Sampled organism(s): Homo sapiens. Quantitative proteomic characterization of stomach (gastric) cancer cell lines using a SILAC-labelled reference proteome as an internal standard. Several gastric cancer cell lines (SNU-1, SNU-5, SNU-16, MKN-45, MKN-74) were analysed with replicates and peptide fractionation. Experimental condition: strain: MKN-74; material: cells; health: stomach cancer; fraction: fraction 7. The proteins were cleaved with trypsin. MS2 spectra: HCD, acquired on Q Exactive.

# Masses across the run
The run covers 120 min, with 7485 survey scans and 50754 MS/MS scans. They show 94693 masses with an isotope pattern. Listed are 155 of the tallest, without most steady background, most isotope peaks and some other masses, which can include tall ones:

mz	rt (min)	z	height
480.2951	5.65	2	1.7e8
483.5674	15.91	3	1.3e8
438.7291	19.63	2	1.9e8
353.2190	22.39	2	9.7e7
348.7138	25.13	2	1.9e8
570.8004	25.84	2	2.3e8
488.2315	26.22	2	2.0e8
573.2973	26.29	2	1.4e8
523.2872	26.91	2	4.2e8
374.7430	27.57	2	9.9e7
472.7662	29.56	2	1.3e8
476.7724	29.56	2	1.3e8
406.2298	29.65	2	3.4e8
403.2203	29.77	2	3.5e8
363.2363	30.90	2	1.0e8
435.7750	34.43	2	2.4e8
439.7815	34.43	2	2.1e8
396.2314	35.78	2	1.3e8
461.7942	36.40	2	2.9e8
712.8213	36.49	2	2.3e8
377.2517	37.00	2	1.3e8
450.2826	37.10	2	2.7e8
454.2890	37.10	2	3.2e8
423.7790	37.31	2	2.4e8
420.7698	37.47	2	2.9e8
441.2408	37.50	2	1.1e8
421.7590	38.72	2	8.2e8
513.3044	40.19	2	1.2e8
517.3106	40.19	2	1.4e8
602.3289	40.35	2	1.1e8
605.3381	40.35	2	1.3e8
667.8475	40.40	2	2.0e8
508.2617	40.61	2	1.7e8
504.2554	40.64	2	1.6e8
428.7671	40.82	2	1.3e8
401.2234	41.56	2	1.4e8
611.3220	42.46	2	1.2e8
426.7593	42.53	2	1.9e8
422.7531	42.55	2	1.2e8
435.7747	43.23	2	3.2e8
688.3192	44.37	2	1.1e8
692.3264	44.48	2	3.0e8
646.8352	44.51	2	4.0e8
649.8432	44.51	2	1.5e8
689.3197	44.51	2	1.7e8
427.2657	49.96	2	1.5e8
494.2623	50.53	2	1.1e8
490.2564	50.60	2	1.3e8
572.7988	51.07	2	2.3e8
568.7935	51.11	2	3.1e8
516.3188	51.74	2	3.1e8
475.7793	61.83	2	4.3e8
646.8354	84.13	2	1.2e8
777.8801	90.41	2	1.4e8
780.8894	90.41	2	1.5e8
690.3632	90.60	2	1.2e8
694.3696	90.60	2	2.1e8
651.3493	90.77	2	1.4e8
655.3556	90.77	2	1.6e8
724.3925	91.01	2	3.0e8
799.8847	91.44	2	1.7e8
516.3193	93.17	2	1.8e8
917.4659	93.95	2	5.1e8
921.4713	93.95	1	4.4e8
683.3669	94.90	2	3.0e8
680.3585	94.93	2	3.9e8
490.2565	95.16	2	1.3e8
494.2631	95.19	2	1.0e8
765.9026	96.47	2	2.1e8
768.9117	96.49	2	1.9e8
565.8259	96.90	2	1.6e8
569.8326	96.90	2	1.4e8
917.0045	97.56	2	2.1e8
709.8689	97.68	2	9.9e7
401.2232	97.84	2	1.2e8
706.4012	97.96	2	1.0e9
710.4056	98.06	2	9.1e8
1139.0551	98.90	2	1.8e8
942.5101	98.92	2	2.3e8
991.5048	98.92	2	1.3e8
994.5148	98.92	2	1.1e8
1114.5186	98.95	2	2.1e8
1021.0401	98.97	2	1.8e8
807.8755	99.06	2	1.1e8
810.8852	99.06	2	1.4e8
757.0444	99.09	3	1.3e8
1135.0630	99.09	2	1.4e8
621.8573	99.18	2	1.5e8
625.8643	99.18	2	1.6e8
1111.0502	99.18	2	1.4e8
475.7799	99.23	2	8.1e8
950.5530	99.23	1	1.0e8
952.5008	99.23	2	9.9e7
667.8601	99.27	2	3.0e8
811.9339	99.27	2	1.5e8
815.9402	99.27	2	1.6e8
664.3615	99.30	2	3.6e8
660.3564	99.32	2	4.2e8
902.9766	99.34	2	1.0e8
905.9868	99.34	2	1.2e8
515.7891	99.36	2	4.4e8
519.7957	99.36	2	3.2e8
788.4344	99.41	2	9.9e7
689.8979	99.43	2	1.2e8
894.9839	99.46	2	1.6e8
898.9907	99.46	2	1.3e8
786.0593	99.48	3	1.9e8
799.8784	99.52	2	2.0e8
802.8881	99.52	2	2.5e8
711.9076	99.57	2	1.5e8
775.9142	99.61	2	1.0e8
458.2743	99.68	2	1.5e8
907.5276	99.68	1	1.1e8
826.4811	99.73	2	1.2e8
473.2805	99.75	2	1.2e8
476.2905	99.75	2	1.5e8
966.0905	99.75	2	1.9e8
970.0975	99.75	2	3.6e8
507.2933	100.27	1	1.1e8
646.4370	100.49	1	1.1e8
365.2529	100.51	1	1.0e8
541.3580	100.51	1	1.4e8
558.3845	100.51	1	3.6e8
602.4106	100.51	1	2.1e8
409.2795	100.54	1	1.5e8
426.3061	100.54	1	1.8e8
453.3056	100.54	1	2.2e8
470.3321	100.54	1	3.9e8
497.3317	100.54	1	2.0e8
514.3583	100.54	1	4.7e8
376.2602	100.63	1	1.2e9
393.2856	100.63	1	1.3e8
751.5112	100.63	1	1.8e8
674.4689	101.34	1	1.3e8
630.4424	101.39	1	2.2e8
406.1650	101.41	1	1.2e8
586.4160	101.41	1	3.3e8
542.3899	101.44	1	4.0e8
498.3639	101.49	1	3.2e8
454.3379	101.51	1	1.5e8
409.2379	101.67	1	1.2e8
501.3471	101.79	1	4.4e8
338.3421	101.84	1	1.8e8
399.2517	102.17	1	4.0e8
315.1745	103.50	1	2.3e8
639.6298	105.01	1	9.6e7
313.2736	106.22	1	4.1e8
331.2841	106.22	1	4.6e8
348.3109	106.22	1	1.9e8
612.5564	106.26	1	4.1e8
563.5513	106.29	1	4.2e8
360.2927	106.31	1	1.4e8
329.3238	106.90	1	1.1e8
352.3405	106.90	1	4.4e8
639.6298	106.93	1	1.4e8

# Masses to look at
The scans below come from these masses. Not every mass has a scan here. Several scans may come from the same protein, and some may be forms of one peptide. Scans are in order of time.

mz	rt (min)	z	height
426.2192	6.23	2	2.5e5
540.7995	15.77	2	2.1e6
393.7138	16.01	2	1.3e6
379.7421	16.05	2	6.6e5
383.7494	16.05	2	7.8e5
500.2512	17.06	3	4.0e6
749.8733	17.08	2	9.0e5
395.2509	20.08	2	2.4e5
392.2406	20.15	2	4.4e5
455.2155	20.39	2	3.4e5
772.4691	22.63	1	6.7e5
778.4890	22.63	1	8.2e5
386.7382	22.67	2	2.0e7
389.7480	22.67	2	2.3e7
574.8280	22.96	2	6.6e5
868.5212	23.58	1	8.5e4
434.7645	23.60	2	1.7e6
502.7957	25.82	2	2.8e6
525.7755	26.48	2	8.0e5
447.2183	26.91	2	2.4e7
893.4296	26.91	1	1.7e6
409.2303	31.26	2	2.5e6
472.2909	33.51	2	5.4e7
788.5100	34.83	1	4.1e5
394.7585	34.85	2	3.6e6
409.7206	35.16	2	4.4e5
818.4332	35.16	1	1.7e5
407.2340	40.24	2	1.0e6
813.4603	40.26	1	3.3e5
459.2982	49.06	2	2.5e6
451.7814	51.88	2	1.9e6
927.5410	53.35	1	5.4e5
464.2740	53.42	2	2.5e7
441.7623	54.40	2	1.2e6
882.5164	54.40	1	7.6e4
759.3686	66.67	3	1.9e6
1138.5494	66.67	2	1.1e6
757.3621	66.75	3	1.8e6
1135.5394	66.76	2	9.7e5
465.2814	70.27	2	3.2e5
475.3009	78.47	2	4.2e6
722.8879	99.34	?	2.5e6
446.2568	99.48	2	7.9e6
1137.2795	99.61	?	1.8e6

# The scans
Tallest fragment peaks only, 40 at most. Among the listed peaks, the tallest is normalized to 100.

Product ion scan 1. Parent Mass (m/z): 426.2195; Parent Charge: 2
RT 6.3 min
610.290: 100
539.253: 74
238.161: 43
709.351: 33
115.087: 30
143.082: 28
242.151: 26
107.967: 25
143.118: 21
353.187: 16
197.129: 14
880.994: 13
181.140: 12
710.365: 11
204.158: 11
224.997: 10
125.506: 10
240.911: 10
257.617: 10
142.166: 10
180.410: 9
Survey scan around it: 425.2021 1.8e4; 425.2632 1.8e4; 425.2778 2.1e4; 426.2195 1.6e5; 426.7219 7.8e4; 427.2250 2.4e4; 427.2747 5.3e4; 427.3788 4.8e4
Interpretation: AAVAGEDGR[Label:13C(6)]
Conf.: very high
Source protein: Heterogeneous nuclear ribonucleoproteins C1/C2 (HNRNPC, P07910) (or a close relative)
Ion assignments: 115.087 (a2), 143.082 (b2), 181.140 (y1), 238.161 (y2), 242.151 (b3), 353.187 (y3), 539.253 (y5), 610.290 (y6), 709.351 (y7)

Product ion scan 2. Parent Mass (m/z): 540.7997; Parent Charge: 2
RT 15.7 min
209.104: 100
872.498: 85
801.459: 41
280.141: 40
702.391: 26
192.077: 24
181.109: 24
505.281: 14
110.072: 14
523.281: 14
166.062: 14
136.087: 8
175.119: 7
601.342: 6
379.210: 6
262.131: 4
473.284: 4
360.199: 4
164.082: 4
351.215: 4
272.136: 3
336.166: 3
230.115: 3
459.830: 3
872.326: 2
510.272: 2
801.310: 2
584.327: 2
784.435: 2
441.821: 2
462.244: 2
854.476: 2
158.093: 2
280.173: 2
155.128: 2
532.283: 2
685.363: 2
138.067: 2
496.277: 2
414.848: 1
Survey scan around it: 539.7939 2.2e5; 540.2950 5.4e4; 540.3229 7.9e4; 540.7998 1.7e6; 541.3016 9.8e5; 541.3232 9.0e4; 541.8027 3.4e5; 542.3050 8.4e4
Interpretation: AHAVELERR
Conf.: moderate
Ion assignments: 110.072 (H immonium), 158.093 (y1-NH3), 175.119 (y1), 181.109 (a2), 209.104 (b2), 262.131 (b3-H2O), 280.141 (b3), 351.215 (a4), 379.210 (b4), 496.277 (y8-H2O²⁺), 505.281 (y8²⁺), 532.283 (p-NH3²⁺), 685.363 (y5-NH3), 702.391 (y5), 784.435 (y6-NH3), 801.459 (y6), 872.498 (y7)

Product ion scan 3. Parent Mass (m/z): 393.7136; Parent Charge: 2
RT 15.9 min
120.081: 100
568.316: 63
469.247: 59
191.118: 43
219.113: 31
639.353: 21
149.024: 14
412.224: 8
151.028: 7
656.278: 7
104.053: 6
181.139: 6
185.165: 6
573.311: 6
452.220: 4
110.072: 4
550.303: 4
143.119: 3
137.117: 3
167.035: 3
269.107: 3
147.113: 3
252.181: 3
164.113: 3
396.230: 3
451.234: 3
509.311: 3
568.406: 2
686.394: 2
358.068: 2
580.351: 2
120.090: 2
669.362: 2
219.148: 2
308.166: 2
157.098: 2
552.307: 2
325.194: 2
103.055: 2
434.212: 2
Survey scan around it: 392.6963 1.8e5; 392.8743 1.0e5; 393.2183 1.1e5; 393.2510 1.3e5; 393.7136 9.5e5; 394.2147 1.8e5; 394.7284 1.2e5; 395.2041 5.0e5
Interpretation: FAVGSGSR[Label:13C(6)]
Conf.: very high
Source protein: Actin-related protein 2/3 complex subunit 1B (ARPC1B, O15143)
Ion assignments: 120.081 (F immonium), 157.098 (internal VG), 164.113 (y1-NH3), 181.139 (y1), 191.118 (a2), 219.113 (b2), 308.166 (y3-NH3), 325.194 (y3), 412.224 (y4), 451.234 (y5-H2O), 452.220 (y5-NH3), 469.247 (y5), 550.303 (y6-H2O), 568.316 (y6), 639.353 (y7)

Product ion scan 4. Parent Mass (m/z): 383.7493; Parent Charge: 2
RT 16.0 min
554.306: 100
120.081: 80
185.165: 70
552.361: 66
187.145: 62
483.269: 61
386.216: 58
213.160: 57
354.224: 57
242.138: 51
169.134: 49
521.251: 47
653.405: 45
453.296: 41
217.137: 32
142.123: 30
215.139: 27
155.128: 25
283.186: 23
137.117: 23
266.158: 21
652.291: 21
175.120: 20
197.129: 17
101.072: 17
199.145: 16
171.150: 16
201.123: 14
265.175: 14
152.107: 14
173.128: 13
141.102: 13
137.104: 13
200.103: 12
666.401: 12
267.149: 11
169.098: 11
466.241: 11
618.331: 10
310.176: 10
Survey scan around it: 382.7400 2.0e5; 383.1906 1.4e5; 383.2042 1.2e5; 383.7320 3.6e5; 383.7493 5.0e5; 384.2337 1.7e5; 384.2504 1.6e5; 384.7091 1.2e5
Interpretation: LTVVAQK[Label:13C(6)15N(2)]
Conf.: very high
Source protein: Stalled ribosome sensor GCN1 (GCN1, Q92616)
Ion assignments: 101.072 (Q immonium), 137.117 (y1-H2O), 155.128 (y1), 187.145 (a2), 197.129 (b2-H2O), 215.139 (b2), 265.175 (y2-H2O), 266.158 (y2-NH3), 283.186 (y2), 354.224 (y3), 453.296 (y4), 552.361 (y5), 653.405 (y6)

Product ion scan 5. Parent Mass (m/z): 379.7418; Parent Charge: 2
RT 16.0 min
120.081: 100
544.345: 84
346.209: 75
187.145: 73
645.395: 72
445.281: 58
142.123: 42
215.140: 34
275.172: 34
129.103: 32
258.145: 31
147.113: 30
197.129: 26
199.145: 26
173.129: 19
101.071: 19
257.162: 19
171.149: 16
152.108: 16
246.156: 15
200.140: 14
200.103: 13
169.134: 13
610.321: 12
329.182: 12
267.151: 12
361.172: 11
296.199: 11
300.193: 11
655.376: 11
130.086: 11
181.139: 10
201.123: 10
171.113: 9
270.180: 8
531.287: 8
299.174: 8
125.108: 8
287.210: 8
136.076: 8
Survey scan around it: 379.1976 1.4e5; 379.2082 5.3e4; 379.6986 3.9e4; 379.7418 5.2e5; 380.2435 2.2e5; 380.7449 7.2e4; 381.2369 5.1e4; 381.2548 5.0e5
Against scan 4, this peptide measures about 8.01 Da lighter. The peaks in common include scan 4's b2. Shifted by that mass: that scan's y1 to 147.113, y2 to 275.172, y3 to 346.209, y4 to 445.281, y5 to 544.345.
Interpretation: LTVVAQK
Conf.: very high
Source protein: Stalled ribosome sensor GCN1 (GCN1, Q92616)
Ion assignments: 101.071 (Q immonium), 129.103 (y1-H2O), 130.086 (y1-NH3), 147.113 (y1), 171.113 (internal VA), 171.149 (internal VV-CO), 173.129 (internal TV-CO), 187.145 (a2), 197.129 (b2-H2O), 199.145 (internal VV), 200.103 (internal AQ), 201.123 (internal TV), 215.140 (b2), 257.162 (y2-H2O), 258.145 (y2-NH3), 270.180 (internal VVA), 275.172 (y2), 296.199 (b3-H2O), 299.174 (internal VAQ), 300.193 (internal TVV), 329.182 (y3-NH3), 346.209 (y3), 445.281 (y4), 544.345 (y5), 645.395 (y6)

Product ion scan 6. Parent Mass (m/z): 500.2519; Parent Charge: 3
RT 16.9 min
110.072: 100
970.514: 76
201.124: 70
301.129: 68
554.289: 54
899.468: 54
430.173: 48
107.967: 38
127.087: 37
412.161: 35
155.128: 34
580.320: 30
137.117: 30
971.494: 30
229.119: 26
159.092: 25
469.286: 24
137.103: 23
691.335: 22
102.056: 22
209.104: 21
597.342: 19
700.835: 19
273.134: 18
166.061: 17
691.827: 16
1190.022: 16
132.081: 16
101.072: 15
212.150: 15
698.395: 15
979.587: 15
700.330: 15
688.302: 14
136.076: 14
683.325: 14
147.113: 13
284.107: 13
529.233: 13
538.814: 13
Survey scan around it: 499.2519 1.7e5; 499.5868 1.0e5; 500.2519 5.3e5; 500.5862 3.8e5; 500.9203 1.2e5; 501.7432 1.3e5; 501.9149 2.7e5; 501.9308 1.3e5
Interpretation: VEYHAGGSTQNSIK[Label:13C(6)15N(2)]
Conf.: very high
Source protein: Adenosine kinase (ADK, P55263)
Ion assignments: 101.072 (Q immonium), 102.056 (E immonium), 110.072 (H immonium), 136.076 (Y immonium), 137.117 (y1-H2O), 155.128 (y1), 201.124 (a2), 209.104 (internal HA), 229.119 (b2), 273.134 (internal YH-CO), 301.129 (internal YH), 412.161 (internal EYH-H2O), 430.173 (internal EYH), 469.286 (y4), 529.233 (b4), 554.289 (y11²⁺), 580.320 (y5-NH3), 597.342 (y5), 691.335 (y13-H2O²⁺), 691.827 (y13-NH3²⁺), 698.395 (y6), 700.330 (y13²⁺), 700.835 (y13²⁺ M+1), 899.468 (y9), 970.514 (y10)

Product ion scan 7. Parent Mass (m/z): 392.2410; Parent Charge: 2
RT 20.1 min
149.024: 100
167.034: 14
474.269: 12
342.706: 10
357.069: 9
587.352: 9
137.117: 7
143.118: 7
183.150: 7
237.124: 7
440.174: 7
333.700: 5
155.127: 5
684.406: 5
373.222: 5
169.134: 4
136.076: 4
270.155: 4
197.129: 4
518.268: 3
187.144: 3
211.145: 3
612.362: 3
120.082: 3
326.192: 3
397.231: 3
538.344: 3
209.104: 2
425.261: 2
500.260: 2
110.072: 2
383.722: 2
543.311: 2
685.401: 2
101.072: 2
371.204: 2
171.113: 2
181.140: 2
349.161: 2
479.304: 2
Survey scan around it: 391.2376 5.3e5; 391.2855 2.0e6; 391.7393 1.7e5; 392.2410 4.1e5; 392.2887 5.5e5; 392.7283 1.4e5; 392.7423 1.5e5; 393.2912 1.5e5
Interpretation: VPLTPTR
Conf.: high
Source protein: Tensin-3 (TNS3, Q68CZ2)
Ion assignments: 169.134 (a2), 197.129 (b2), 333.700 (y6-H2O²⁺), 342.706 (y6²⁺), 373.222 (y3), 474.269 (y4), 587.352 (y5), 684.406 (y6)

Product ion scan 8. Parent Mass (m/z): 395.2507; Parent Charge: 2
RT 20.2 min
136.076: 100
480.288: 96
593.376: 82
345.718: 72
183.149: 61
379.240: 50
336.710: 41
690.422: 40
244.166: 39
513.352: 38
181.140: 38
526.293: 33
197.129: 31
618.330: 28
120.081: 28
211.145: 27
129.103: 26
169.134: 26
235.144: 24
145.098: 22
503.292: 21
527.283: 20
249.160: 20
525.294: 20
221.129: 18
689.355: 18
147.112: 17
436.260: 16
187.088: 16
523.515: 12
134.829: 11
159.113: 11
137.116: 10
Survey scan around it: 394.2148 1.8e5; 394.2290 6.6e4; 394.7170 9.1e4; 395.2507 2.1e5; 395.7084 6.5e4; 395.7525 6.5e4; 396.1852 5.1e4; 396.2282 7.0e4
Compared with scan 7, this peptide measures about 6.02 Da heavier. The peaks in common include scan 7's b2. Shifted by that mass, divided by the ion's charge: scan 7's y3 to 379.240, y4 to 480.288, y5 to 593.376, y6 to 690.422, y6²⁺ to 345.718.
Interpretation: VPLTPTR[Label:13C(6)]
Conf.: very high
Source protein: Tensin-3 (TNS3, Q68CZ2)
Ion assignments: 169.134 (a2), 181.140 (y1), 183.149 (internal PL-CO), 197.129 (b2), 211.145 (internal PL), 336.710 (y6-H2O²⁺), 345.718 (y6²⁺), 379.240 (y3), 480.288 (y4), 593.376 (y5), 690.422 (y6)

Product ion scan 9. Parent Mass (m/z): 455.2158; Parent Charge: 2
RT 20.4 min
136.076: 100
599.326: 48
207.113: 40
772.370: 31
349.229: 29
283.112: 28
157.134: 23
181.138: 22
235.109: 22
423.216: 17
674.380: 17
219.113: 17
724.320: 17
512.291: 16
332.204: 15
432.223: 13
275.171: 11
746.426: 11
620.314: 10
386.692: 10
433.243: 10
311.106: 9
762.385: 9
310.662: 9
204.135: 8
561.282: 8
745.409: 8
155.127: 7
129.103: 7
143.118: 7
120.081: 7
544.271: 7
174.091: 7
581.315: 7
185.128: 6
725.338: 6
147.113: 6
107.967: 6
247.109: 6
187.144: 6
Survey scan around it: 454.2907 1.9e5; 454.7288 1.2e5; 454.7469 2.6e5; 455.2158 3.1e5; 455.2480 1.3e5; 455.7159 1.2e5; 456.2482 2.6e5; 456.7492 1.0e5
Interpretation: M[Oxidation]YSYPAR[Label:13C(6)]
Conf.: very high
Source protein: Heterogeneous nuclear ribonucleoproteins C1/C2 (HNRNPC, P07910)
Ion assignments: 136.076 (Y immonium), 181.138 (y1), 247.109 (b2-CH4SO), 283.112 (a2), 311.106 (b2), 332.204 (y3-NH3), 349.229 (y3), 423.216 (p-CH4SO²⁺), 512.291 (y4), 581.315 (y5-H2O), 599.326 (y5), 762.385 (y6)

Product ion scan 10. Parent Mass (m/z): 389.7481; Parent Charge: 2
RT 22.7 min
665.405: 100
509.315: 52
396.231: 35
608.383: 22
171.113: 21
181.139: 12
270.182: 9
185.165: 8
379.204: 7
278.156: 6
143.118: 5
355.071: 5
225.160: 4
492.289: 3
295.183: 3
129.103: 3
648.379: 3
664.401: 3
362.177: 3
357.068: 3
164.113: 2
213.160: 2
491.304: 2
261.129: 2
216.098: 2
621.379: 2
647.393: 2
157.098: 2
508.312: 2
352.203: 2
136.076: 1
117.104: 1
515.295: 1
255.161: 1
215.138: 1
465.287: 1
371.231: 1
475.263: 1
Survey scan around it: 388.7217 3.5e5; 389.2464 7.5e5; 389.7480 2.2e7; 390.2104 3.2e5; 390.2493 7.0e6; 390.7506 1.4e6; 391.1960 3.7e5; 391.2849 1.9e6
Interpretation: IGVITNR[Label:13C(6)]
Conf.: very high
Source protein: Small ribosomal subunit protein eS4, X isoform (RPS4X, P62701)
Ion assignments: 129.103 (internal GV-CO), 143.118 (a2), 157.098 (internal GV), 164.113 (y1-NH3), 171.113 (b2), 181.139 (y1), 185.165 (internal VI-CO), 213.160 (internal VI), 215.138 (internal IT), 216.098 (internal TN), 255.161 (y4²⁺), 270.182 (b3), 278.156 (y2-NH3), 295.183 (y2), 371.231 (internal GVIT), 379.204 (y3-NH3), 396.231 (y3), 491.304 (y4-H2O), 492.289 (y4-NH3), 509.315 (y4), 608.383 (y5), 647.393 (y6-H2O), 648.379 (y6-NH3), 665.405 (y6)

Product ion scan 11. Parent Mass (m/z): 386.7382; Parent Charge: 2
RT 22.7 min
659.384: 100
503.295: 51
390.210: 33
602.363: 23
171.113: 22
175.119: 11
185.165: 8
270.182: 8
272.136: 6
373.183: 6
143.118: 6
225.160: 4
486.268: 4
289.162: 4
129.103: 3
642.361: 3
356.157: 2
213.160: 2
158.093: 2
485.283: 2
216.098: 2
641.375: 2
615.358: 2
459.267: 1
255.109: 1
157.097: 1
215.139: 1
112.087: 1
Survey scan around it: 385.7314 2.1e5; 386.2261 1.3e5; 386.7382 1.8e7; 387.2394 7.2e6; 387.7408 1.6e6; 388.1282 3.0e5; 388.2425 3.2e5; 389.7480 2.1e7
Compared with scan 10, this peptide measures about 6.02 Da lighter. Recurring here: scan 10's b2 and b3. Moved by the same mass: scan 10's y1 to 175.119, y2 to 289.162, y3 to 390.210, y4 to 503.295, y5 to 602.363.
Interpretation: IGVITNR
Conf.: very high
Source protein: Small ribosomal subunit protein eS4, X isoform (RPS4X, P62701)
Ion assignments: 112.087 (R-NH3 immonium), 129.103 (internal GV-CO), 143.118 (a2), 157.097 (internal GV), 158.093 (y1-NH3), 171.113 (b2), 175.119 (y1), 185.165 (internal VI-CO), 213.160 (internal VI), 215.139 (internal IT), 216.098 (internal TN), 270.182 (b3), 272.136 (y2-NH3), 289.162 (y2), 373.183 (y3-NH3), 390.210 (y3), 485.283 (y4-H2O), 486.268 (y4-NH3), 503.295 (y4), 602.363 (y5), 641.375 (y6-H2O), 642.361 (y6-NH3), 659.384 (y6)

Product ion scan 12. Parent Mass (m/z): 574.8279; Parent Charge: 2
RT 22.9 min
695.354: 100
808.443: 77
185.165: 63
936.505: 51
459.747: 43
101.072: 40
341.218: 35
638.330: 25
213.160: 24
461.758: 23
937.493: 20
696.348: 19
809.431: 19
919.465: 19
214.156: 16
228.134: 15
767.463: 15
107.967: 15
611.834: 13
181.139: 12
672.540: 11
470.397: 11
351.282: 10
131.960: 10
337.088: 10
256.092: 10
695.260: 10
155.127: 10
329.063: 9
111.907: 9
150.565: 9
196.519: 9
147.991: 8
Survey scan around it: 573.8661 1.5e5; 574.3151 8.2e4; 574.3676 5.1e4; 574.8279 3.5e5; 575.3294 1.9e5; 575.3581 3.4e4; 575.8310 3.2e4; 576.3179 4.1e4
Interpretation: IVQLGGSNAQR[Label:13C(6)]
Conf.: very high
Source protein: Tetratricopeptide repeat protein 38 (TTC38, Q5R3I4)
Ion assignments: 101.072 (Q immonium), 181.139 (y1), 185.165 (a2), 213.160 (b2), 228.134 (internal VQ), 341.218 (b3), 459.747 (y9-H2O²⁺), 638.330 (y6), 695.354 (y7), 808.443 (y8), 919.465 (y9-NH3), 936.505 (y9)

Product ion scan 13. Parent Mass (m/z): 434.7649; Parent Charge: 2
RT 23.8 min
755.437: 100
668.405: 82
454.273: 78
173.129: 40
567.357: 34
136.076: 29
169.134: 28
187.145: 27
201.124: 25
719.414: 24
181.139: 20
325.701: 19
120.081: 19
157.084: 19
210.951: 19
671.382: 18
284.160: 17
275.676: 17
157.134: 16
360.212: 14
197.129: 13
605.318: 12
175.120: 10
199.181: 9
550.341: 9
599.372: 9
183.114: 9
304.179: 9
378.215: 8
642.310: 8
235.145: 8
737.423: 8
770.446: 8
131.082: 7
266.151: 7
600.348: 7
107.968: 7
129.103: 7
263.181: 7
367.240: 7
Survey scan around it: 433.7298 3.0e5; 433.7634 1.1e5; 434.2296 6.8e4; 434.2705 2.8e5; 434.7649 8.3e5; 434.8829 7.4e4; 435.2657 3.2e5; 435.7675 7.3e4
Interpretation: ISTISSVR[Label:13C(6)]
Conf.: very high
Source protein: Desmoplakin (DSP, P15924)
Ion assignments: 173.129 (a2), 181.139 (y1), 183.114 (b2-H2O), 201.124 (b2), 263.181 (y2-NH3), 284.160 (b3-H2O), 325.701 (y6-H2O²⁺), 367.240 (y3), 454.273 (y4), 567.357 (y5), 668.405 (y6), 737.423 (y7-H2O), 755.437 (y7)

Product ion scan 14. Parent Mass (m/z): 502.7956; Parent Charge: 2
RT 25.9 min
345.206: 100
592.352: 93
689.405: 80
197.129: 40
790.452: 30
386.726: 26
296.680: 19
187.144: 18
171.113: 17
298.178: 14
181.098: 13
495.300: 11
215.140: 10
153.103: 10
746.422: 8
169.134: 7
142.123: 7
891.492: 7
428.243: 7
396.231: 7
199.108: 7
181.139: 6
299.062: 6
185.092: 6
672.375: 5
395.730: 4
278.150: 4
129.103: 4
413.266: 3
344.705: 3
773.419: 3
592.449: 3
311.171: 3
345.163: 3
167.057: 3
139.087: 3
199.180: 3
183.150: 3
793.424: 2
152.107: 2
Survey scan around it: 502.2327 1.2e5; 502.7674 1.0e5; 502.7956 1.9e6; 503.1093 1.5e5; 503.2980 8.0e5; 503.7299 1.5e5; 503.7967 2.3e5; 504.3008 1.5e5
Interpretation: LTTPPVNTR[Label:13C(6)]
Conf.: very high
Source protein: Stalled ribosome sensor GCN1 (GCN1, Q92616)
Ion assignments: 171.113 (internal TP-CO), 181.098 (internal TP-H2O), 181.139 (y1), 187.144 (a2), 197.129 (b2-H2O), 199.108 (internal TP), 215.140 (b2), 296.680 (y5²⁺), 298.178 (b3-H2O), 311.171 (internal PVN), 345.206 (y6²⁺), 386.726 (y7-H2O²⁺), 395.730 (y7²⁺), 396.231 (y3), 495.300 (y4), 592.352 (y5), 672.375 (y6-NH3), 689.405 (y6), 790.452 (y7)

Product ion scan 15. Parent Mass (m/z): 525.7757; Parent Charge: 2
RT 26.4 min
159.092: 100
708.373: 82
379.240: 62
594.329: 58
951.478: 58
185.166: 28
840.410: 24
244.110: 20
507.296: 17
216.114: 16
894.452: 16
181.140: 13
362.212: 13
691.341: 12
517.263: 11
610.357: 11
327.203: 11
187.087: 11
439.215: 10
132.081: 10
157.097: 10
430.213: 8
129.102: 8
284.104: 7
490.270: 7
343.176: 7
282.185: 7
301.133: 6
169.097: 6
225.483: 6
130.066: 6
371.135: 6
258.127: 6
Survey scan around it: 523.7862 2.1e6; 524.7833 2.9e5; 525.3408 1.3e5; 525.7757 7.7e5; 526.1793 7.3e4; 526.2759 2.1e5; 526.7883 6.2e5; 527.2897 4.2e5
Interpretation: VGWNSQPTR[Label:13C(6)]
Conf.: very high
Source protein: Isobutyryl-CoA dehydrogenase, mitochondrial (ACAD8, Q9UKU7)
Ion assignments: 129.102 (a2), 157.097 (b2), 159.092 (W immonium), 181.140 (y1), 216.114 (internal GW-CO), 244.110 (internal GW), 282.185 (y2), 343.176 (b3), 362.212 (y3-NH3), 379.240 (y3), 439.215 (b4-H2O), 490.270 (y4-NH3), 507.296 (y4), 517.263 (p-NH3²⁺), 594.329 (y5), 691.341 (y6-NH3), 708.373 (y6), 894.452 (y7), 951.478 (y8)

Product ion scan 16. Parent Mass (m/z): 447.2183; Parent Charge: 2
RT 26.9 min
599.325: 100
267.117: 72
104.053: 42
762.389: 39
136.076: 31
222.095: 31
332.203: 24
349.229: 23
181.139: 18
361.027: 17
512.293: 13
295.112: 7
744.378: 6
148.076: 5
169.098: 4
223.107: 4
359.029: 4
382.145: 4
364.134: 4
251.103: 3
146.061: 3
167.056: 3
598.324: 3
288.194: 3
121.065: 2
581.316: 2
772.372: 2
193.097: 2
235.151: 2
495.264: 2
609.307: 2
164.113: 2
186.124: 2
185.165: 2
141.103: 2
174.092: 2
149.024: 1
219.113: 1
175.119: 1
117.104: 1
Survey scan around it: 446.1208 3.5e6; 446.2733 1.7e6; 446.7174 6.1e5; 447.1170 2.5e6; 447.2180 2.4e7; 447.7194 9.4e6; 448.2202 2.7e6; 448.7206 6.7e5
Compared with scan 9, the neutral mass is about 16.00 Da lighter. Shared peaks include that scan's y1, y3, y4, y5 and y6. Moved by the same mass: scan 9's b2 to 295.112.
Interpretation: MYSYPAR[Label:13C(6)]
Conf.: very high
Source protein: Heterogeneous nuclear ribonucleoproteins C1/C2 (HNRNPC, P07910)
Ion assignments: 104.053 (M immonium), 136.076 (Y immonium), 141.103 (internal PA-CO), 164.113 (y1-NH3), 169.098 (internal PA), 181.139 (y1), 223.107 (internal YS-CO), 235.151 (y2-NH3), 251.103 (internal YS), 267.117 (a2), 295.112 (b2), 332.203 (y3-NH3), 349.229 (y3), 364.134 (b3-H2O), 382.145 (b3), 495.264 (y4-NH3), 512.293 (y4), 581.316 (y5-H2O), 599.325 (y5), 744.378 (y6-H2O), 762.389 (y6)

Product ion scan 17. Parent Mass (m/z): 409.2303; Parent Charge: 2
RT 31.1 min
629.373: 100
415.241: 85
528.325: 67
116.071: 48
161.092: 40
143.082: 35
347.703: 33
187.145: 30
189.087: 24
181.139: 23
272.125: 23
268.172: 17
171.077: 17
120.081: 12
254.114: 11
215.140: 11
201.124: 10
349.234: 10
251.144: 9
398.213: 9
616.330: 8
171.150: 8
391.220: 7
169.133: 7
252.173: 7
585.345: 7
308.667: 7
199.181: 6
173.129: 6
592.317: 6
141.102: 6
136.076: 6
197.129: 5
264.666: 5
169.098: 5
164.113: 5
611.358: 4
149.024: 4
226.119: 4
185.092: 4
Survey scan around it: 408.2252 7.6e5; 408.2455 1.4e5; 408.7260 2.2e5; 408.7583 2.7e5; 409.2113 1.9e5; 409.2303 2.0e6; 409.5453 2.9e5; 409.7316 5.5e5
Interpretation: STTLFSR[Label:13C(6)]
Conf.: very high
Source protein: ATP-citrate synthase (ACLY, P53396)
Ion assignments: 120.081 (F immonium), 161.092 (a2), 164.113 (y1-NH3), 171.077 (b2-H2O), 181.139 (y1), 187.145 (internal TL-CO), 189.087 (b2), 197.129 (internal TL-H2O), 215.140 (internal TL), 251.144 (y2-NH3), 264.666 (y4²⁺), 268.172 (y2), 272.125 (b3-H2O), 398.213 (y3-NH3), 415.241 (y3), 528.325 (y4), 611.358 (y5-H2O), 629.373 (y5)

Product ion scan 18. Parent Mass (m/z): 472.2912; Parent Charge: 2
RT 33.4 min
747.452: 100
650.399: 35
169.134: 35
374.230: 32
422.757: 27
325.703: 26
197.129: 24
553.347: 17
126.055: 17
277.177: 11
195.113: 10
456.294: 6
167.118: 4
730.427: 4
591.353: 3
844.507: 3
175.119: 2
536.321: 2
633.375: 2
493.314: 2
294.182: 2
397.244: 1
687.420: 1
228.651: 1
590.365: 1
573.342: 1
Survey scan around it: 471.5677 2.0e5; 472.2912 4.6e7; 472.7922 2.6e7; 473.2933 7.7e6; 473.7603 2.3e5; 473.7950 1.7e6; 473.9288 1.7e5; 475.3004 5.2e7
Interpretation: VPPPPPIAR
Conf.: very high
Source protein: Heterogeneous nuclear ribonucleoproteins C1/C2 (HNRNPC, P07910)
Ion assignments: 167.118 (internal PP-CO), 169.134 (a2), 175.119 (y1), 195.113 (internal PP), 197.129 (b2), 228.651 (y4²⁺), 277.177 (y5²⁺), 294.182 (b3), 325.703 (y6²⁺), 374.230 (y7²⁺), 422.757 (y8²⁺), 456.294 (y4), 536.321 (y5-NH3), 553.347 (y5), 573.342 (internal PPPPIA), 633.375 (y6-NH3), 650.399 (y6), 730.427 (y7-NH3), 747.452 (y7), 844.507 (y8)

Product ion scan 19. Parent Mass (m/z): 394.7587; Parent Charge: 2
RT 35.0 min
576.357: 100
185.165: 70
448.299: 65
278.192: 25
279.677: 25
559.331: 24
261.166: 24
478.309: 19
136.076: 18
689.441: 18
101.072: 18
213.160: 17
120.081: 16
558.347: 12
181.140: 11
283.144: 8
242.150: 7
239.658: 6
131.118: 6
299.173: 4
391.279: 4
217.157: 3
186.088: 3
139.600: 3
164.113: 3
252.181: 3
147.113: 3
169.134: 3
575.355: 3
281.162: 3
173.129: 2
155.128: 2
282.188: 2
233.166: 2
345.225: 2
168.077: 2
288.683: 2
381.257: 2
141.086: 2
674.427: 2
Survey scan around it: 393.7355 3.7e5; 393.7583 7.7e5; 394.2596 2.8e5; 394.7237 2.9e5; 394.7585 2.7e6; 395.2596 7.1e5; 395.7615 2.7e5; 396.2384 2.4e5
Interpretation: VLQGLPR[Label:13C(6)]
Conf.: very high
Source protein: Receptor tyrosine-protein kinase erbB-2 (ERBB2, P04626)
Ion assignments: 101.072 (Q immonium), 164.113 (y1-NH3), 181.140 (y1), 185.165 (a2), 186.088 (internal QG), 213.160 (b2), 242.150 (internal LQ), 261.166 (y2-NH3), 278.192 (y2), 288.683 (y5²⁺), 299.173 (internal LQG), 345.225 (y6²⁺), 391.279 (y3), 448.299 (y4), 559.331 (y5-NH3), 576.357 (y5), 689.441 (y6)

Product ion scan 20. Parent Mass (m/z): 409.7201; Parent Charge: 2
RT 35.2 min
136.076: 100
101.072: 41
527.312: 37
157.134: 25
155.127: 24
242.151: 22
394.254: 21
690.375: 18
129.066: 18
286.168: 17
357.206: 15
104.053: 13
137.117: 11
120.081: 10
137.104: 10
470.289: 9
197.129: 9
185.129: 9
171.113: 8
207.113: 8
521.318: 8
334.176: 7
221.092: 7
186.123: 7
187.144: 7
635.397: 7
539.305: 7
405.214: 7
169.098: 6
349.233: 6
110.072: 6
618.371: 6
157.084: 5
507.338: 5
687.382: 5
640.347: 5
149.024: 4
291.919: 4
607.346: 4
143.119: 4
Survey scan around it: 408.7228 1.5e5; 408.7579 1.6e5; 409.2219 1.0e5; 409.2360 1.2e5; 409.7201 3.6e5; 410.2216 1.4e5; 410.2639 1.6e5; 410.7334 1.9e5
Interpretation: GAYGLAMK[Label:13C(6)15N(2)]
Conf.: very high
Source protein: Tensin-3 (TNS3, Q68CZ2) (or a close relative)
Ion assignments: 101.072 (a2), 104.053 (M immonium), 129.066 (b2), 136.076 (Y immonium), 137.117 (y1-H2O), 143.119 (internal GL-CO), 155.127 (y1), 157.134 (internal LA-CO), 171.113 (internal GL), 185.129 (internal LA), 221.092 (internal YG), 242.151 (internal GLA), 286.168 (y2), 334.176 (internal YGL), 357.206 (y3), 405.214 (internal AYGL), 470.289 (y4), 527.312 (y5), 690.375 (y6)

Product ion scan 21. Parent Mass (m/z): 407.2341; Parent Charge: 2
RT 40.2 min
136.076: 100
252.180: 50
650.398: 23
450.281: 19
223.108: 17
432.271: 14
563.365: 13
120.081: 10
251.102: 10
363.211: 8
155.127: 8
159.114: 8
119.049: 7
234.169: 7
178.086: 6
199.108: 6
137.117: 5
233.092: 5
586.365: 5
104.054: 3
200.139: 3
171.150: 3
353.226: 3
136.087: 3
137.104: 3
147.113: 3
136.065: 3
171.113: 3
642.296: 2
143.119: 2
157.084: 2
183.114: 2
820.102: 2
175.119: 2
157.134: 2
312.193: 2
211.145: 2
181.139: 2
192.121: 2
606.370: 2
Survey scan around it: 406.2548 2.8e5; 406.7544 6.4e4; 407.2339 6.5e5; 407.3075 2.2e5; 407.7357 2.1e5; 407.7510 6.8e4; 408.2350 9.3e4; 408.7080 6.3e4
Interpretation: YSLPTPK[Label:13C(6)15N(2)]
Conf.: very high
Source protein: RNA-binding protein NOB1 (NOB1, Q9ULX3)
Ion assignments: 136.076 (Y immonium), 137.117 (y1-H2O), 155.127 (y1), 171.113 (internal PT-CO), 199.108 (internal PT), 211.145 (internal LP), 223.108 (a2), 233.092 (b2-H2O), 234.169 (y2-H2O), 251.102 (b2), 252.180 (y2), 312.193 (internal LPT), 353.226 (y3), 432.271 (y4-H2O), 450.281 (y4), 563.365 (y5), 650.398 (y6)

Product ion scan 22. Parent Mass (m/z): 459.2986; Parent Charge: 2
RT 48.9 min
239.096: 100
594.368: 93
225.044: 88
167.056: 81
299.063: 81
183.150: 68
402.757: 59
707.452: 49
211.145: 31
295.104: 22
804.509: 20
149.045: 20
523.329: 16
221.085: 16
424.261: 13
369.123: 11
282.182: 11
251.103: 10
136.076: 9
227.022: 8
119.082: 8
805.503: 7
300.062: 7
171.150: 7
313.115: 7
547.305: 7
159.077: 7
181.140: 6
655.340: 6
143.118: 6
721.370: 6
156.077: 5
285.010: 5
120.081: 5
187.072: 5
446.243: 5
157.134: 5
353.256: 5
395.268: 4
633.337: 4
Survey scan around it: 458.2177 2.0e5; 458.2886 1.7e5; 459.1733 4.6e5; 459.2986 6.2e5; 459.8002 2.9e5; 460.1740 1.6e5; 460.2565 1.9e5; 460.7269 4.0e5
Interpretation: IPIAVSGVR[Label:13C(6)]
Conf.: very high
Source protein: Stalled ribosome sensor GCN1 (GCN1, Q92616)
Ion assignments: 181.140 (y1), 183.150 (a2), 211.145 (b2), 282.182 (internal PIA), 395.268 (b4), 402.757 (y8²⁺), 424.261 (y4), 523.329 (y5), 594.368 (y6), 707.452 (y7), 804.509 (y8)

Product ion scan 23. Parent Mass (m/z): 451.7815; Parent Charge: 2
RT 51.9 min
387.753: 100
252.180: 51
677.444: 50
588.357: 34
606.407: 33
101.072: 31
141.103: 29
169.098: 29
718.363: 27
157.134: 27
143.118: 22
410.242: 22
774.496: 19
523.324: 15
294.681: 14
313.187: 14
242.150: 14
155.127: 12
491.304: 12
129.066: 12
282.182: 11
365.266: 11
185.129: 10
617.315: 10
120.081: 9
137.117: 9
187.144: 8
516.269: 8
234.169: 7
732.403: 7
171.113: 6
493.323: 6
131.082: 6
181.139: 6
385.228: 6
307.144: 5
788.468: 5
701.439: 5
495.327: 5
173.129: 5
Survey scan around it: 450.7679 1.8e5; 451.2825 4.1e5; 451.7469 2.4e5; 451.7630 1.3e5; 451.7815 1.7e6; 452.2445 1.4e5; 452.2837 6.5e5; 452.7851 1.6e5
Interpretation: GAPALQLPK[Label:13C(6)15N(2)]
Conf.: very high
Source protein: Forkhead box protein K1 (FOXK1, P85037)
Ion assignments: 101.072 (a2), 129.066 (b2), 137.117 (y1-H2O), 141.103 (internal AP-CO), 155.127 (y1), 157.134 (internal AL-CO), 169.098 (internal AP), 185.129 (internal AL), 234.169 (y2-H2O), 242.150 (internal LQ), 252.180 (y2), 282.182 (internal PAL), 313.187 (internal ALQ), 365.266 (y3), 387.753 (y7²⁺), 410.242 (b5), 493.323 (y4), 523.324 (internal PALQL), 606.407 (y5), 677.444 (y6), 774.496 (y7)

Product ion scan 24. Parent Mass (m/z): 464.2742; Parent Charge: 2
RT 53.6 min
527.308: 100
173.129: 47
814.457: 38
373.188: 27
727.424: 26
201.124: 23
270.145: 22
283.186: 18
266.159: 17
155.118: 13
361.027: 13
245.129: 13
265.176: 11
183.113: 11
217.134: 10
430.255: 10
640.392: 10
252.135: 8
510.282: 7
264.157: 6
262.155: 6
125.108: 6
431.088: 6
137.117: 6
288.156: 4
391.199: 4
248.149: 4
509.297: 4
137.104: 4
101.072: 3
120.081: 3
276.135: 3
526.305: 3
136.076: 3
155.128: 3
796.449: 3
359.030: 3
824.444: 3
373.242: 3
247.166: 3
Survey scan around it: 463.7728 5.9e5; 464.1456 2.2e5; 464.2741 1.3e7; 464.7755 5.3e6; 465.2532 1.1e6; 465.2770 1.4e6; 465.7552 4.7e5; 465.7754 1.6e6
Interpretation: LSSLPFQK[Label:13C(6)15N(2)]
Conf.: very high
Source protein: Nuclear transport factor 2 (NUTF2, P61970)
Ion assignments: 101.072 (Q immonium), 120.081 (F immonium), 137.117 (y1-H2O), 155.128 (y1), 173.129 (a2), 183.113 (b2-H2O), 201.124 (b2), 217.134 (internal PF-CO), 245.129 (internal PF), 264.157 (y4²⁺), 265.176 (y2-H2O), 266.159 (y2-NH3), 270.145 (b3-H2O), 276.135 (internal FQ), 283.186 (y2), 288.156 (b3), 373.188 (internal PFQ), 430.255 (y3), 509.297 (y4-H2O), 510.282 (y4-NH3), 527.308 (y4), 640.392 (y5), 727.424 (y6), 796.449 (y7-H2O), 814.457 (y7)

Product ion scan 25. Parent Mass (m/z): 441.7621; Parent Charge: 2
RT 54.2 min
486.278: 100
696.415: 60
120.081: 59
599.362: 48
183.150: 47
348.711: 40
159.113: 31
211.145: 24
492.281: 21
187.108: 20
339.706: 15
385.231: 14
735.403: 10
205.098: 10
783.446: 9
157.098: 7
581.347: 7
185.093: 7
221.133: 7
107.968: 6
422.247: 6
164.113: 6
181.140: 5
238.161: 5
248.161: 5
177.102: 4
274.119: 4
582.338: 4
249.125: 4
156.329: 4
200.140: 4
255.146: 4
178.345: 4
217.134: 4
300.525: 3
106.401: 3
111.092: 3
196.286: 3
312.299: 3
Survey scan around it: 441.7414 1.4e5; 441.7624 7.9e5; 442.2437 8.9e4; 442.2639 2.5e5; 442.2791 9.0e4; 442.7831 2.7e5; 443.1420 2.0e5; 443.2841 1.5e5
Interpretation: VSPLTFGR[Label:13C(6)]
Conf.: very high
Source protein: Caveolae-associated protein 2 (CAVIN2, O95810)
Ion assignments: 120.081 (F immonium), 157.098 (internal SP-CO), 159.113 (a2), 164.113 (y1-NH3), 177.102 (internal FG-CO), 181.140 (y1), 183.150 (internal PL-CO), 185.093 (internal SP), 187.108 (b2), 205.098 (internal FG), 211.145 (internal PL), 221.133 (y2-NH3), 238.161 (y2), 249.125 (internal TF), 339.706 (y6-H2O²⁺), 348.711 (y6²⁺), 385.231 (y3), 486.278 (y4), 581.347 (y5-H2O), 582.338 (y5-NH3), 599.362 (y5), 696.415 (y6), 783.446 (y7)

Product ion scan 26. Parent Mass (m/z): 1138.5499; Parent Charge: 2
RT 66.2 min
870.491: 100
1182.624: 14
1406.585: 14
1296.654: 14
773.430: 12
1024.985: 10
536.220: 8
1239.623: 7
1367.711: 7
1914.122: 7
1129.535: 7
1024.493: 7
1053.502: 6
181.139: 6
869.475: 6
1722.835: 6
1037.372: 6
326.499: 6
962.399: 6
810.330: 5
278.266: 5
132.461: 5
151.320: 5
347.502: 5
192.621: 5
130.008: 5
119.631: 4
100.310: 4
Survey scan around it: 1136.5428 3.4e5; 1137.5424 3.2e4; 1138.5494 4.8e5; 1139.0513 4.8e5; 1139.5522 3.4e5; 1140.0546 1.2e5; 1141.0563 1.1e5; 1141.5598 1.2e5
Interpretation: GGGGPGGGGPGGGSAGGPSQPPGGGGPGIR[Label:13C(6)]
Conf.: high
Source protein: Far upstream element-binding protein 2 (KHSRP, Q92945)
Ion assignments: 181.139 (y1), 536.220 (b9-H2O), 773.430 (y9), 870.491 (y10), 962.399 (b15-H2O), 1024.493 (y26²⁺), 1024.985 (y26²⁺ M+1), 1129.535 (p-H2O²⁺), 1182.624 (y13), 1239.623 (y14), 1296.654 (y15), 1367.711 (y16), 1406.585 (b20), 1722.835 (y21)

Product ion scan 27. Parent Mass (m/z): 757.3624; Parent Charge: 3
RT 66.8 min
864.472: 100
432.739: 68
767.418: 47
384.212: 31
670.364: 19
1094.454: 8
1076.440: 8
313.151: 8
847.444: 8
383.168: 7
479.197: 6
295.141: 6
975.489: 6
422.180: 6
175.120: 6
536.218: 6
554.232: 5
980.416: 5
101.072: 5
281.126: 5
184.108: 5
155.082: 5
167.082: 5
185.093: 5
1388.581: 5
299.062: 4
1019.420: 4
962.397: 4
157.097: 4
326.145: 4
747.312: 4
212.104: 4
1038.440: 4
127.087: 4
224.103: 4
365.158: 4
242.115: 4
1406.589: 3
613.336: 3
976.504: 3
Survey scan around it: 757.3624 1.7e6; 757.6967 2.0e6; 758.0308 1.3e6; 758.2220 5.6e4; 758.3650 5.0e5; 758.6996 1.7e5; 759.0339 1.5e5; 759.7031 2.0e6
Against scan 26, the neutral mass is about 6.02 Da lighter. The peaks in common include scan 26's b20. Shifted by that mass: that scan's y1 to 175.120, y9 to 767.418, y10 to 864.472.
Interpretation: GGGGPGGGGPGGGSAGGPSQPPGGGGPGIR
Conf.: high
Source protein: Far upstream element-binding protein 2 (KHSRP, Q92945)
Ion assignments: 101.072 (Q immonium), 127.087 (internal GP-CO), 155.082 (internal GP), 157.097 (internal PS-CO), 167.082 (internal PS-H2O), 175.120 (y1), 185.093 (internal PS), 212.104 (internal GGP), 224.103 (internal GPS-H2O), 242.115 (internal GPS), 295.141 (internal PSQ-H2O), 313.151 (internal PSQ), 326.145 (b5), 365.158 (b6-H2O), 383.168 (b6), 384.212 (y9²⁺), 422.180 (b7-H2O), 432.739 (y10²⁺), 479.197 (b8-H2O), 536.218 (b9-H2O), 554.232 (b9), 613.336 (y7), 670.364 (y8), 747.312 (b12-H2O), 767.418 (y9), 847.444 (y10-NH3), 864.472 (y10), 962.397 (b15-H2O), 975.489 (y11-NH3), 980.416 (b15), 1019.420 (b16-H2O), 1076.440 (b17-H2O), 1094.454 (b17), 1388.581 (b20-H2O), 1406.589 (b20)

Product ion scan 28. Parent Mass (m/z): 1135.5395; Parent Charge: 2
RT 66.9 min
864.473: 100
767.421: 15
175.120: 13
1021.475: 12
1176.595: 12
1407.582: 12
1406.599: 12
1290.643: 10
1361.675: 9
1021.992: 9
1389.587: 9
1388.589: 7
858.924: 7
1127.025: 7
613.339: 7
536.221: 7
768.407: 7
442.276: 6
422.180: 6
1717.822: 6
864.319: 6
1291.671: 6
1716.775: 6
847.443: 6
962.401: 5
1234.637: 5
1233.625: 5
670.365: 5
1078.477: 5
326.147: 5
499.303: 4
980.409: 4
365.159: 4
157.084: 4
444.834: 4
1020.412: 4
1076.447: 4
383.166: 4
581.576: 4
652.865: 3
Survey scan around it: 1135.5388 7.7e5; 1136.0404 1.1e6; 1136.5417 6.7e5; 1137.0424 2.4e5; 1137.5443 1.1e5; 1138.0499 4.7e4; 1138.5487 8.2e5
The same neutral mass as scan 27, at another charge and at about the same time. The peaks in common include that scan's b6, b15, b20, y1, y7, y8, y9 and y10.
Interpretation: GGGGPGGGGPGGGSAGGPSQPPGGGGPGIR
Conf.: very high
Source protein: Far upstream element-binding protein 2 (KHSRP, Q92945)
Ion assignments: 175.120 (y1), 326.147 (b5), 365.159 (b6-H2O), 383.166 (b6), 422.180 (b7-H2O), 442.276 (y4), 499.303 (y5), 536.221 (b9-H2O), 613.339 (y7), 670.365 (y8), 767.421 (y9), 847.443 (y10-NH3), 858.924 (y21²⁺), 864.473 (y10), 962.401 (b15-H2O), 980.409 (b15), 1021.475 (y26²⁺), 1076.447 (b17-H2O), 1127.025 (p-NH3²⁺), 1176.595 (y13), 1233.625 (y14), 1234.637 (y14 M+1), 1290.643 (y15), 1361.675 (y16), 1388.589 (b20-H2O), 1389.587 (b20-NH3), 1406.599 (b20)

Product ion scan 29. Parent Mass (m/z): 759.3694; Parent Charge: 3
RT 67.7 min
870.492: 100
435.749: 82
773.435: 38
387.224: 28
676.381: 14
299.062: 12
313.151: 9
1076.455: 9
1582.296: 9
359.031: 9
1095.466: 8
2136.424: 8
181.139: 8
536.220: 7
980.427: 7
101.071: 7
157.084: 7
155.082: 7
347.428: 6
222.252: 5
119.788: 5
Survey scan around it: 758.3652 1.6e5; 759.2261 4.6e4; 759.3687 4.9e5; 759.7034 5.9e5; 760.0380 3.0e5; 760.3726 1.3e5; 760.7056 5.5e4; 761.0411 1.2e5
The same neutral mass as scan 26, in a different charge state. Shared peaks include scan 26's y1, y9 and y10.
Interpretation: GGGGPGGGGPGGGSAGGPSQPPGGGGPGIR[Label:13C(6)]
Conf.: low
Source protein: Far upstream element-binding protein 2 (KHSRP, Q92945), if the peptide is right
Ion assignments: 101.071 (Q immonium), 155.082 (internal GP), 181.139 (y1), 313.151 (internal PSQ), 387.224 (y9²⁺), 435.749 (y10²⁺), 536.220 (b9-H2O), 676.381 (y8), 773.435 (y9), 870.492 (y10), 980.427 (b15), 1076.455 (b17-H2O)

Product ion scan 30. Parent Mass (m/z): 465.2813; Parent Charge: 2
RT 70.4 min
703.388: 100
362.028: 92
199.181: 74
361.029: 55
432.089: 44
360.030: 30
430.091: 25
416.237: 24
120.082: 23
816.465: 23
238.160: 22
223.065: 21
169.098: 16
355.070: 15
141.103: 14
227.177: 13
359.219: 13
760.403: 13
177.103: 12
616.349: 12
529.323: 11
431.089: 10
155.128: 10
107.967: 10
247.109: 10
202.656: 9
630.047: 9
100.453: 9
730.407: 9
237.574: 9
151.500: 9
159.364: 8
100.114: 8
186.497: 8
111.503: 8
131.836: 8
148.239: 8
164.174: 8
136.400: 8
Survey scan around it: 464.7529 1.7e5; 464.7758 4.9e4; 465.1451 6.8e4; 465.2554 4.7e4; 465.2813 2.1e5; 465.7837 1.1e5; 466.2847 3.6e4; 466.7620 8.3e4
Interpretation: LLSSLGGFK[Label:13C(6)15N(2)]
Conf.: very high
Source protein: Stalled ribosome sensor GCN1 (GCN1, Q92616)
Ion assignments: 120.082 (F immonium), 155.128 (y1), 199.181 (a2), 227.177 (b2), 359.219 (y3), 416.237 (y4), 529.323 (y5), 616.349 (y6), 703.388 (y7), 816.465 (y8)

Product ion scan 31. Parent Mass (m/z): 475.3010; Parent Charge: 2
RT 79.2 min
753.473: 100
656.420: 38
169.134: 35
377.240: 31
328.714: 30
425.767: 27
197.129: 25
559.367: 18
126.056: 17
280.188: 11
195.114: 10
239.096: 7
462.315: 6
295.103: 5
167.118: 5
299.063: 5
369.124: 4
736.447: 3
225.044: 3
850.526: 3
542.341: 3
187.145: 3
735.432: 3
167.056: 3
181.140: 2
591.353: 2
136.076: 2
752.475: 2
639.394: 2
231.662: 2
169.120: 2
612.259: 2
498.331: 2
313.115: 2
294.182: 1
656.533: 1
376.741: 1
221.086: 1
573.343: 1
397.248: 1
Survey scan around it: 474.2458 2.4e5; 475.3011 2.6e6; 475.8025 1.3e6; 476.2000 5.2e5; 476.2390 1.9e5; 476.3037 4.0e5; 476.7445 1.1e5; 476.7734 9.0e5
Against scan 18, this peptide measures about 6.02 Da heavier. Shared peaks include that scan's b2 and b3. Moved by the same mass, divided by the ion's charge: that scan's y1 to 181.140, y4 to 462.315, y4²⁺ to 231.662, y5 to 559.367, y5²⁺ to 280.188.
Interpretation: VPPPPPIAR[Label:13C(6)]
Conf.: very high
Source protein: Heterogeneous nuclear ribonucleoproteins C1/C2 (HNRNPC, P07910)
Ion assignments: 167.118 (internal PP-CO), 169.134 (a2), 181.140 (y1), 195.114 (internal PP), 197.129 (b2), 231.662 (y4²⁺), 280.188 (y5²⁺), 294.182 (b3), 328.714 (y6²⁺), 377.240 (y7²⁺), 425.767 (y8²⁺), 462.315 (y4), 542.341 (y5-NH3), 559.367 (y5), 573.343 (internal PPPPIA), 639.394 (y6-NH3), 656.420 (y6), 736.447 (y7-NH3), 753.473 (y7), 850.526 (y8)

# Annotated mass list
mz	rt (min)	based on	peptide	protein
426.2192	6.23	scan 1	AAVAGEDGR[Label:13C(6)]	HNRNPC (or a close relative)
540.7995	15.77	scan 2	AHAVELERR (uncertain)	-
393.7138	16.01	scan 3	FAVGSGSR[Label:13C(6)]	ARPC1B
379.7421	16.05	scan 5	LTVVAQK	GCN1
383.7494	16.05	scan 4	LTVVAQK[Label:13C(6)15N(2)]	GCN1
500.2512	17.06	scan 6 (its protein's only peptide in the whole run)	VEYHAGGSTQNSIK[Label:13C(6)15N(2)]	ADK (rests on one peptide)
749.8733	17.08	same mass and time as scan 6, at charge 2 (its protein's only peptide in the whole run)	VEYHAGGSTQNSIK[Label:13C(6)15N(2)]	ADK (rests on one peptide)
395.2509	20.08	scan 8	VPLTPTR[Label:13C(6)]	TNS3
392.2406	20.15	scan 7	VPLTPTR	TNS3
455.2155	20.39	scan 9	M[Oxidation]YSYPAR[Label:13C(6)]	HNRNPC
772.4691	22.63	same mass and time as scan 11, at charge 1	IGVITNR	RPS4X
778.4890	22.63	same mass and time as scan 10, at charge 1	IGVITNR[Label:13C(6)]	RPS4X
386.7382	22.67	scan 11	IGVITNR	RPS4X
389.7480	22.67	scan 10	IGVITNR[Label:13C(6)]	RPS4X
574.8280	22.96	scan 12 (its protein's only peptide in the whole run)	IVQLGGSNAQR[Label:13C(6)]	TTC38 (rests on one peptide)
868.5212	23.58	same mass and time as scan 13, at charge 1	ISTISSVR[Label:13C(6)]	DSP
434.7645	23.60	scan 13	ISTISSVR[Label:13C(6)]	DSP
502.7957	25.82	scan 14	LTTPPVNTR[Label:13C(6)]	GCN1
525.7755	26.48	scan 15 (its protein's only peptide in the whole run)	VGWNSQPTR[Label:13C(6)]	ACAD8 (rests on one peptide)
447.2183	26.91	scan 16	MYSYPAR[Label:13C(6)]	HNRNPC
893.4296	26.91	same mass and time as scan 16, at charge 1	MYSYPAR[Label:13C(6)]	HNRNPC
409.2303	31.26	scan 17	STTLFSR[Label:13C(6)]	ACLY
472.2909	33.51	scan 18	VPPPPPIAR	HNRNPC
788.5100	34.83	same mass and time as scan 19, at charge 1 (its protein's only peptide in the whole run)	VLQGLPR[Label:13C(6)]	ERBB2 (rests on one peptide)
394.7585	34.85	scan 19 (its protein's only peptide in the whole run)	VLQGLPR[Label:13C(6)]	ERBB2 (rests on one peptide)
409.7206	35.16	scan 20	GAYGLAMK[Label:13C(6)15N(2)]	TNS3 (or a close relative)
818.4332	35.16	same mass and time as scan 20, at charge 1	GAYGLAMK[Label:13C(6)15N(2)]	TNS3 (or a close relative)
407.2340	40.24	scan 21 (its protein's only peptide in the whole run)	YSLPTPK[Label:13C(6)15N(2)]	NOB1 (rests on one peptide)
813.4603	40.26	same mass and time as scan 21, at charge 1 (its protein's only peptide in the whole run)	YSLPTPK[Label:13C(6)15N(2)]	NOB1 (rests on one peptide)
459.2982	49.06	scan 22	IPIAVSGVR[Label:13C(6)]	GCN1
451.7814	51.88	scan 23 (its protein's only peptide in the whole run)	GAPALQLPK[Label:13C(6)15N(2)]	FOXK1 (rests on one peptide)
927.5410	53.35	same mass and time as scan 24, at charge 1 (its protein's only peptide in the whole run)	LSSLPFQK[Label:13C(6)15N(2)]	NUTF2 (rests on one peptide)
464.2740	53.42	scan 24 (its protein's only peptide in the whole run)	LSSLPFQK[Label:13C(6)15N(2)]	NUTF2 (rests on one peptide)
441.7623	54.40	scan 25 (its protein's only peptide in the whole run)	VSPLTFGR[Label:13C(6)]	CAVIN2 (rests on one peptide)
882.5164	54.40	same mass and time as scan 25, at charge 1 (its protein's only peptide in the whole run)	VSPLTFGR[Label:13C(6)]	CAVIN2 (rests on one peptide)
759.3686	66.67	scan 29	GGGGPGGGGPGGGSAGGPSQPPGGGGPGIR[Label:13C(6)] (uncertain)	KHSRP, if the peptide is right
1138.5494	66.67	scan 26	GGGGPGGGGPGGGSAGGPSQPPGGGGPGIR[Label:13C(6)]	KHSRP
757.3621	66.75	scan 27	GGGGPGGGGPGGGSAGGPSQPPGGGGPGIR	KHSRP
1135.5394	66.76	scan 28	GGGGPGGGGPGGGSAGGPSQPPGGGGPGIR	KHSRP
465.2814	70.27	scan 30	LLSSLGGFK[Label:13C(6)15N(2)]	GCN1
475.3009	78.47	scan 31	VPPPPPIAR[Label:13C(6)]	HNRNPC
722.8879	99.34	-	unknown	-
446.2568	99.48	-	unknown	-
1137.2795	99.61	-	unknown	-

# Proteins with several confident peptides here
- Scans 1, 9, 16, 18 and 31: 3 peptides of Heterogeneous nuclear ribonucleoproteins C1/C2 (HNRNPC, P07910). These scans cover residues 65-73 and 136-151 of its 306 residues. 1 of the peptides could also come from a close relative.
- Scans 4, 5, 14, 22 and 30: 4 peptides of Stalled ribosome sensor GCN1 (GCN1, Q92616). These scans cover residues 353-359, 591-599, 2084-2092 and 2522-2530 of its 2671 residues.
- Scans 7, 8 and 20: 2 peptides of Tensin-3 (TNS3, Q68CZ2). These scans cover residues 629-635 and 1204-1211 of its 1445 residues. 1 of the peptides could also come from a close relative.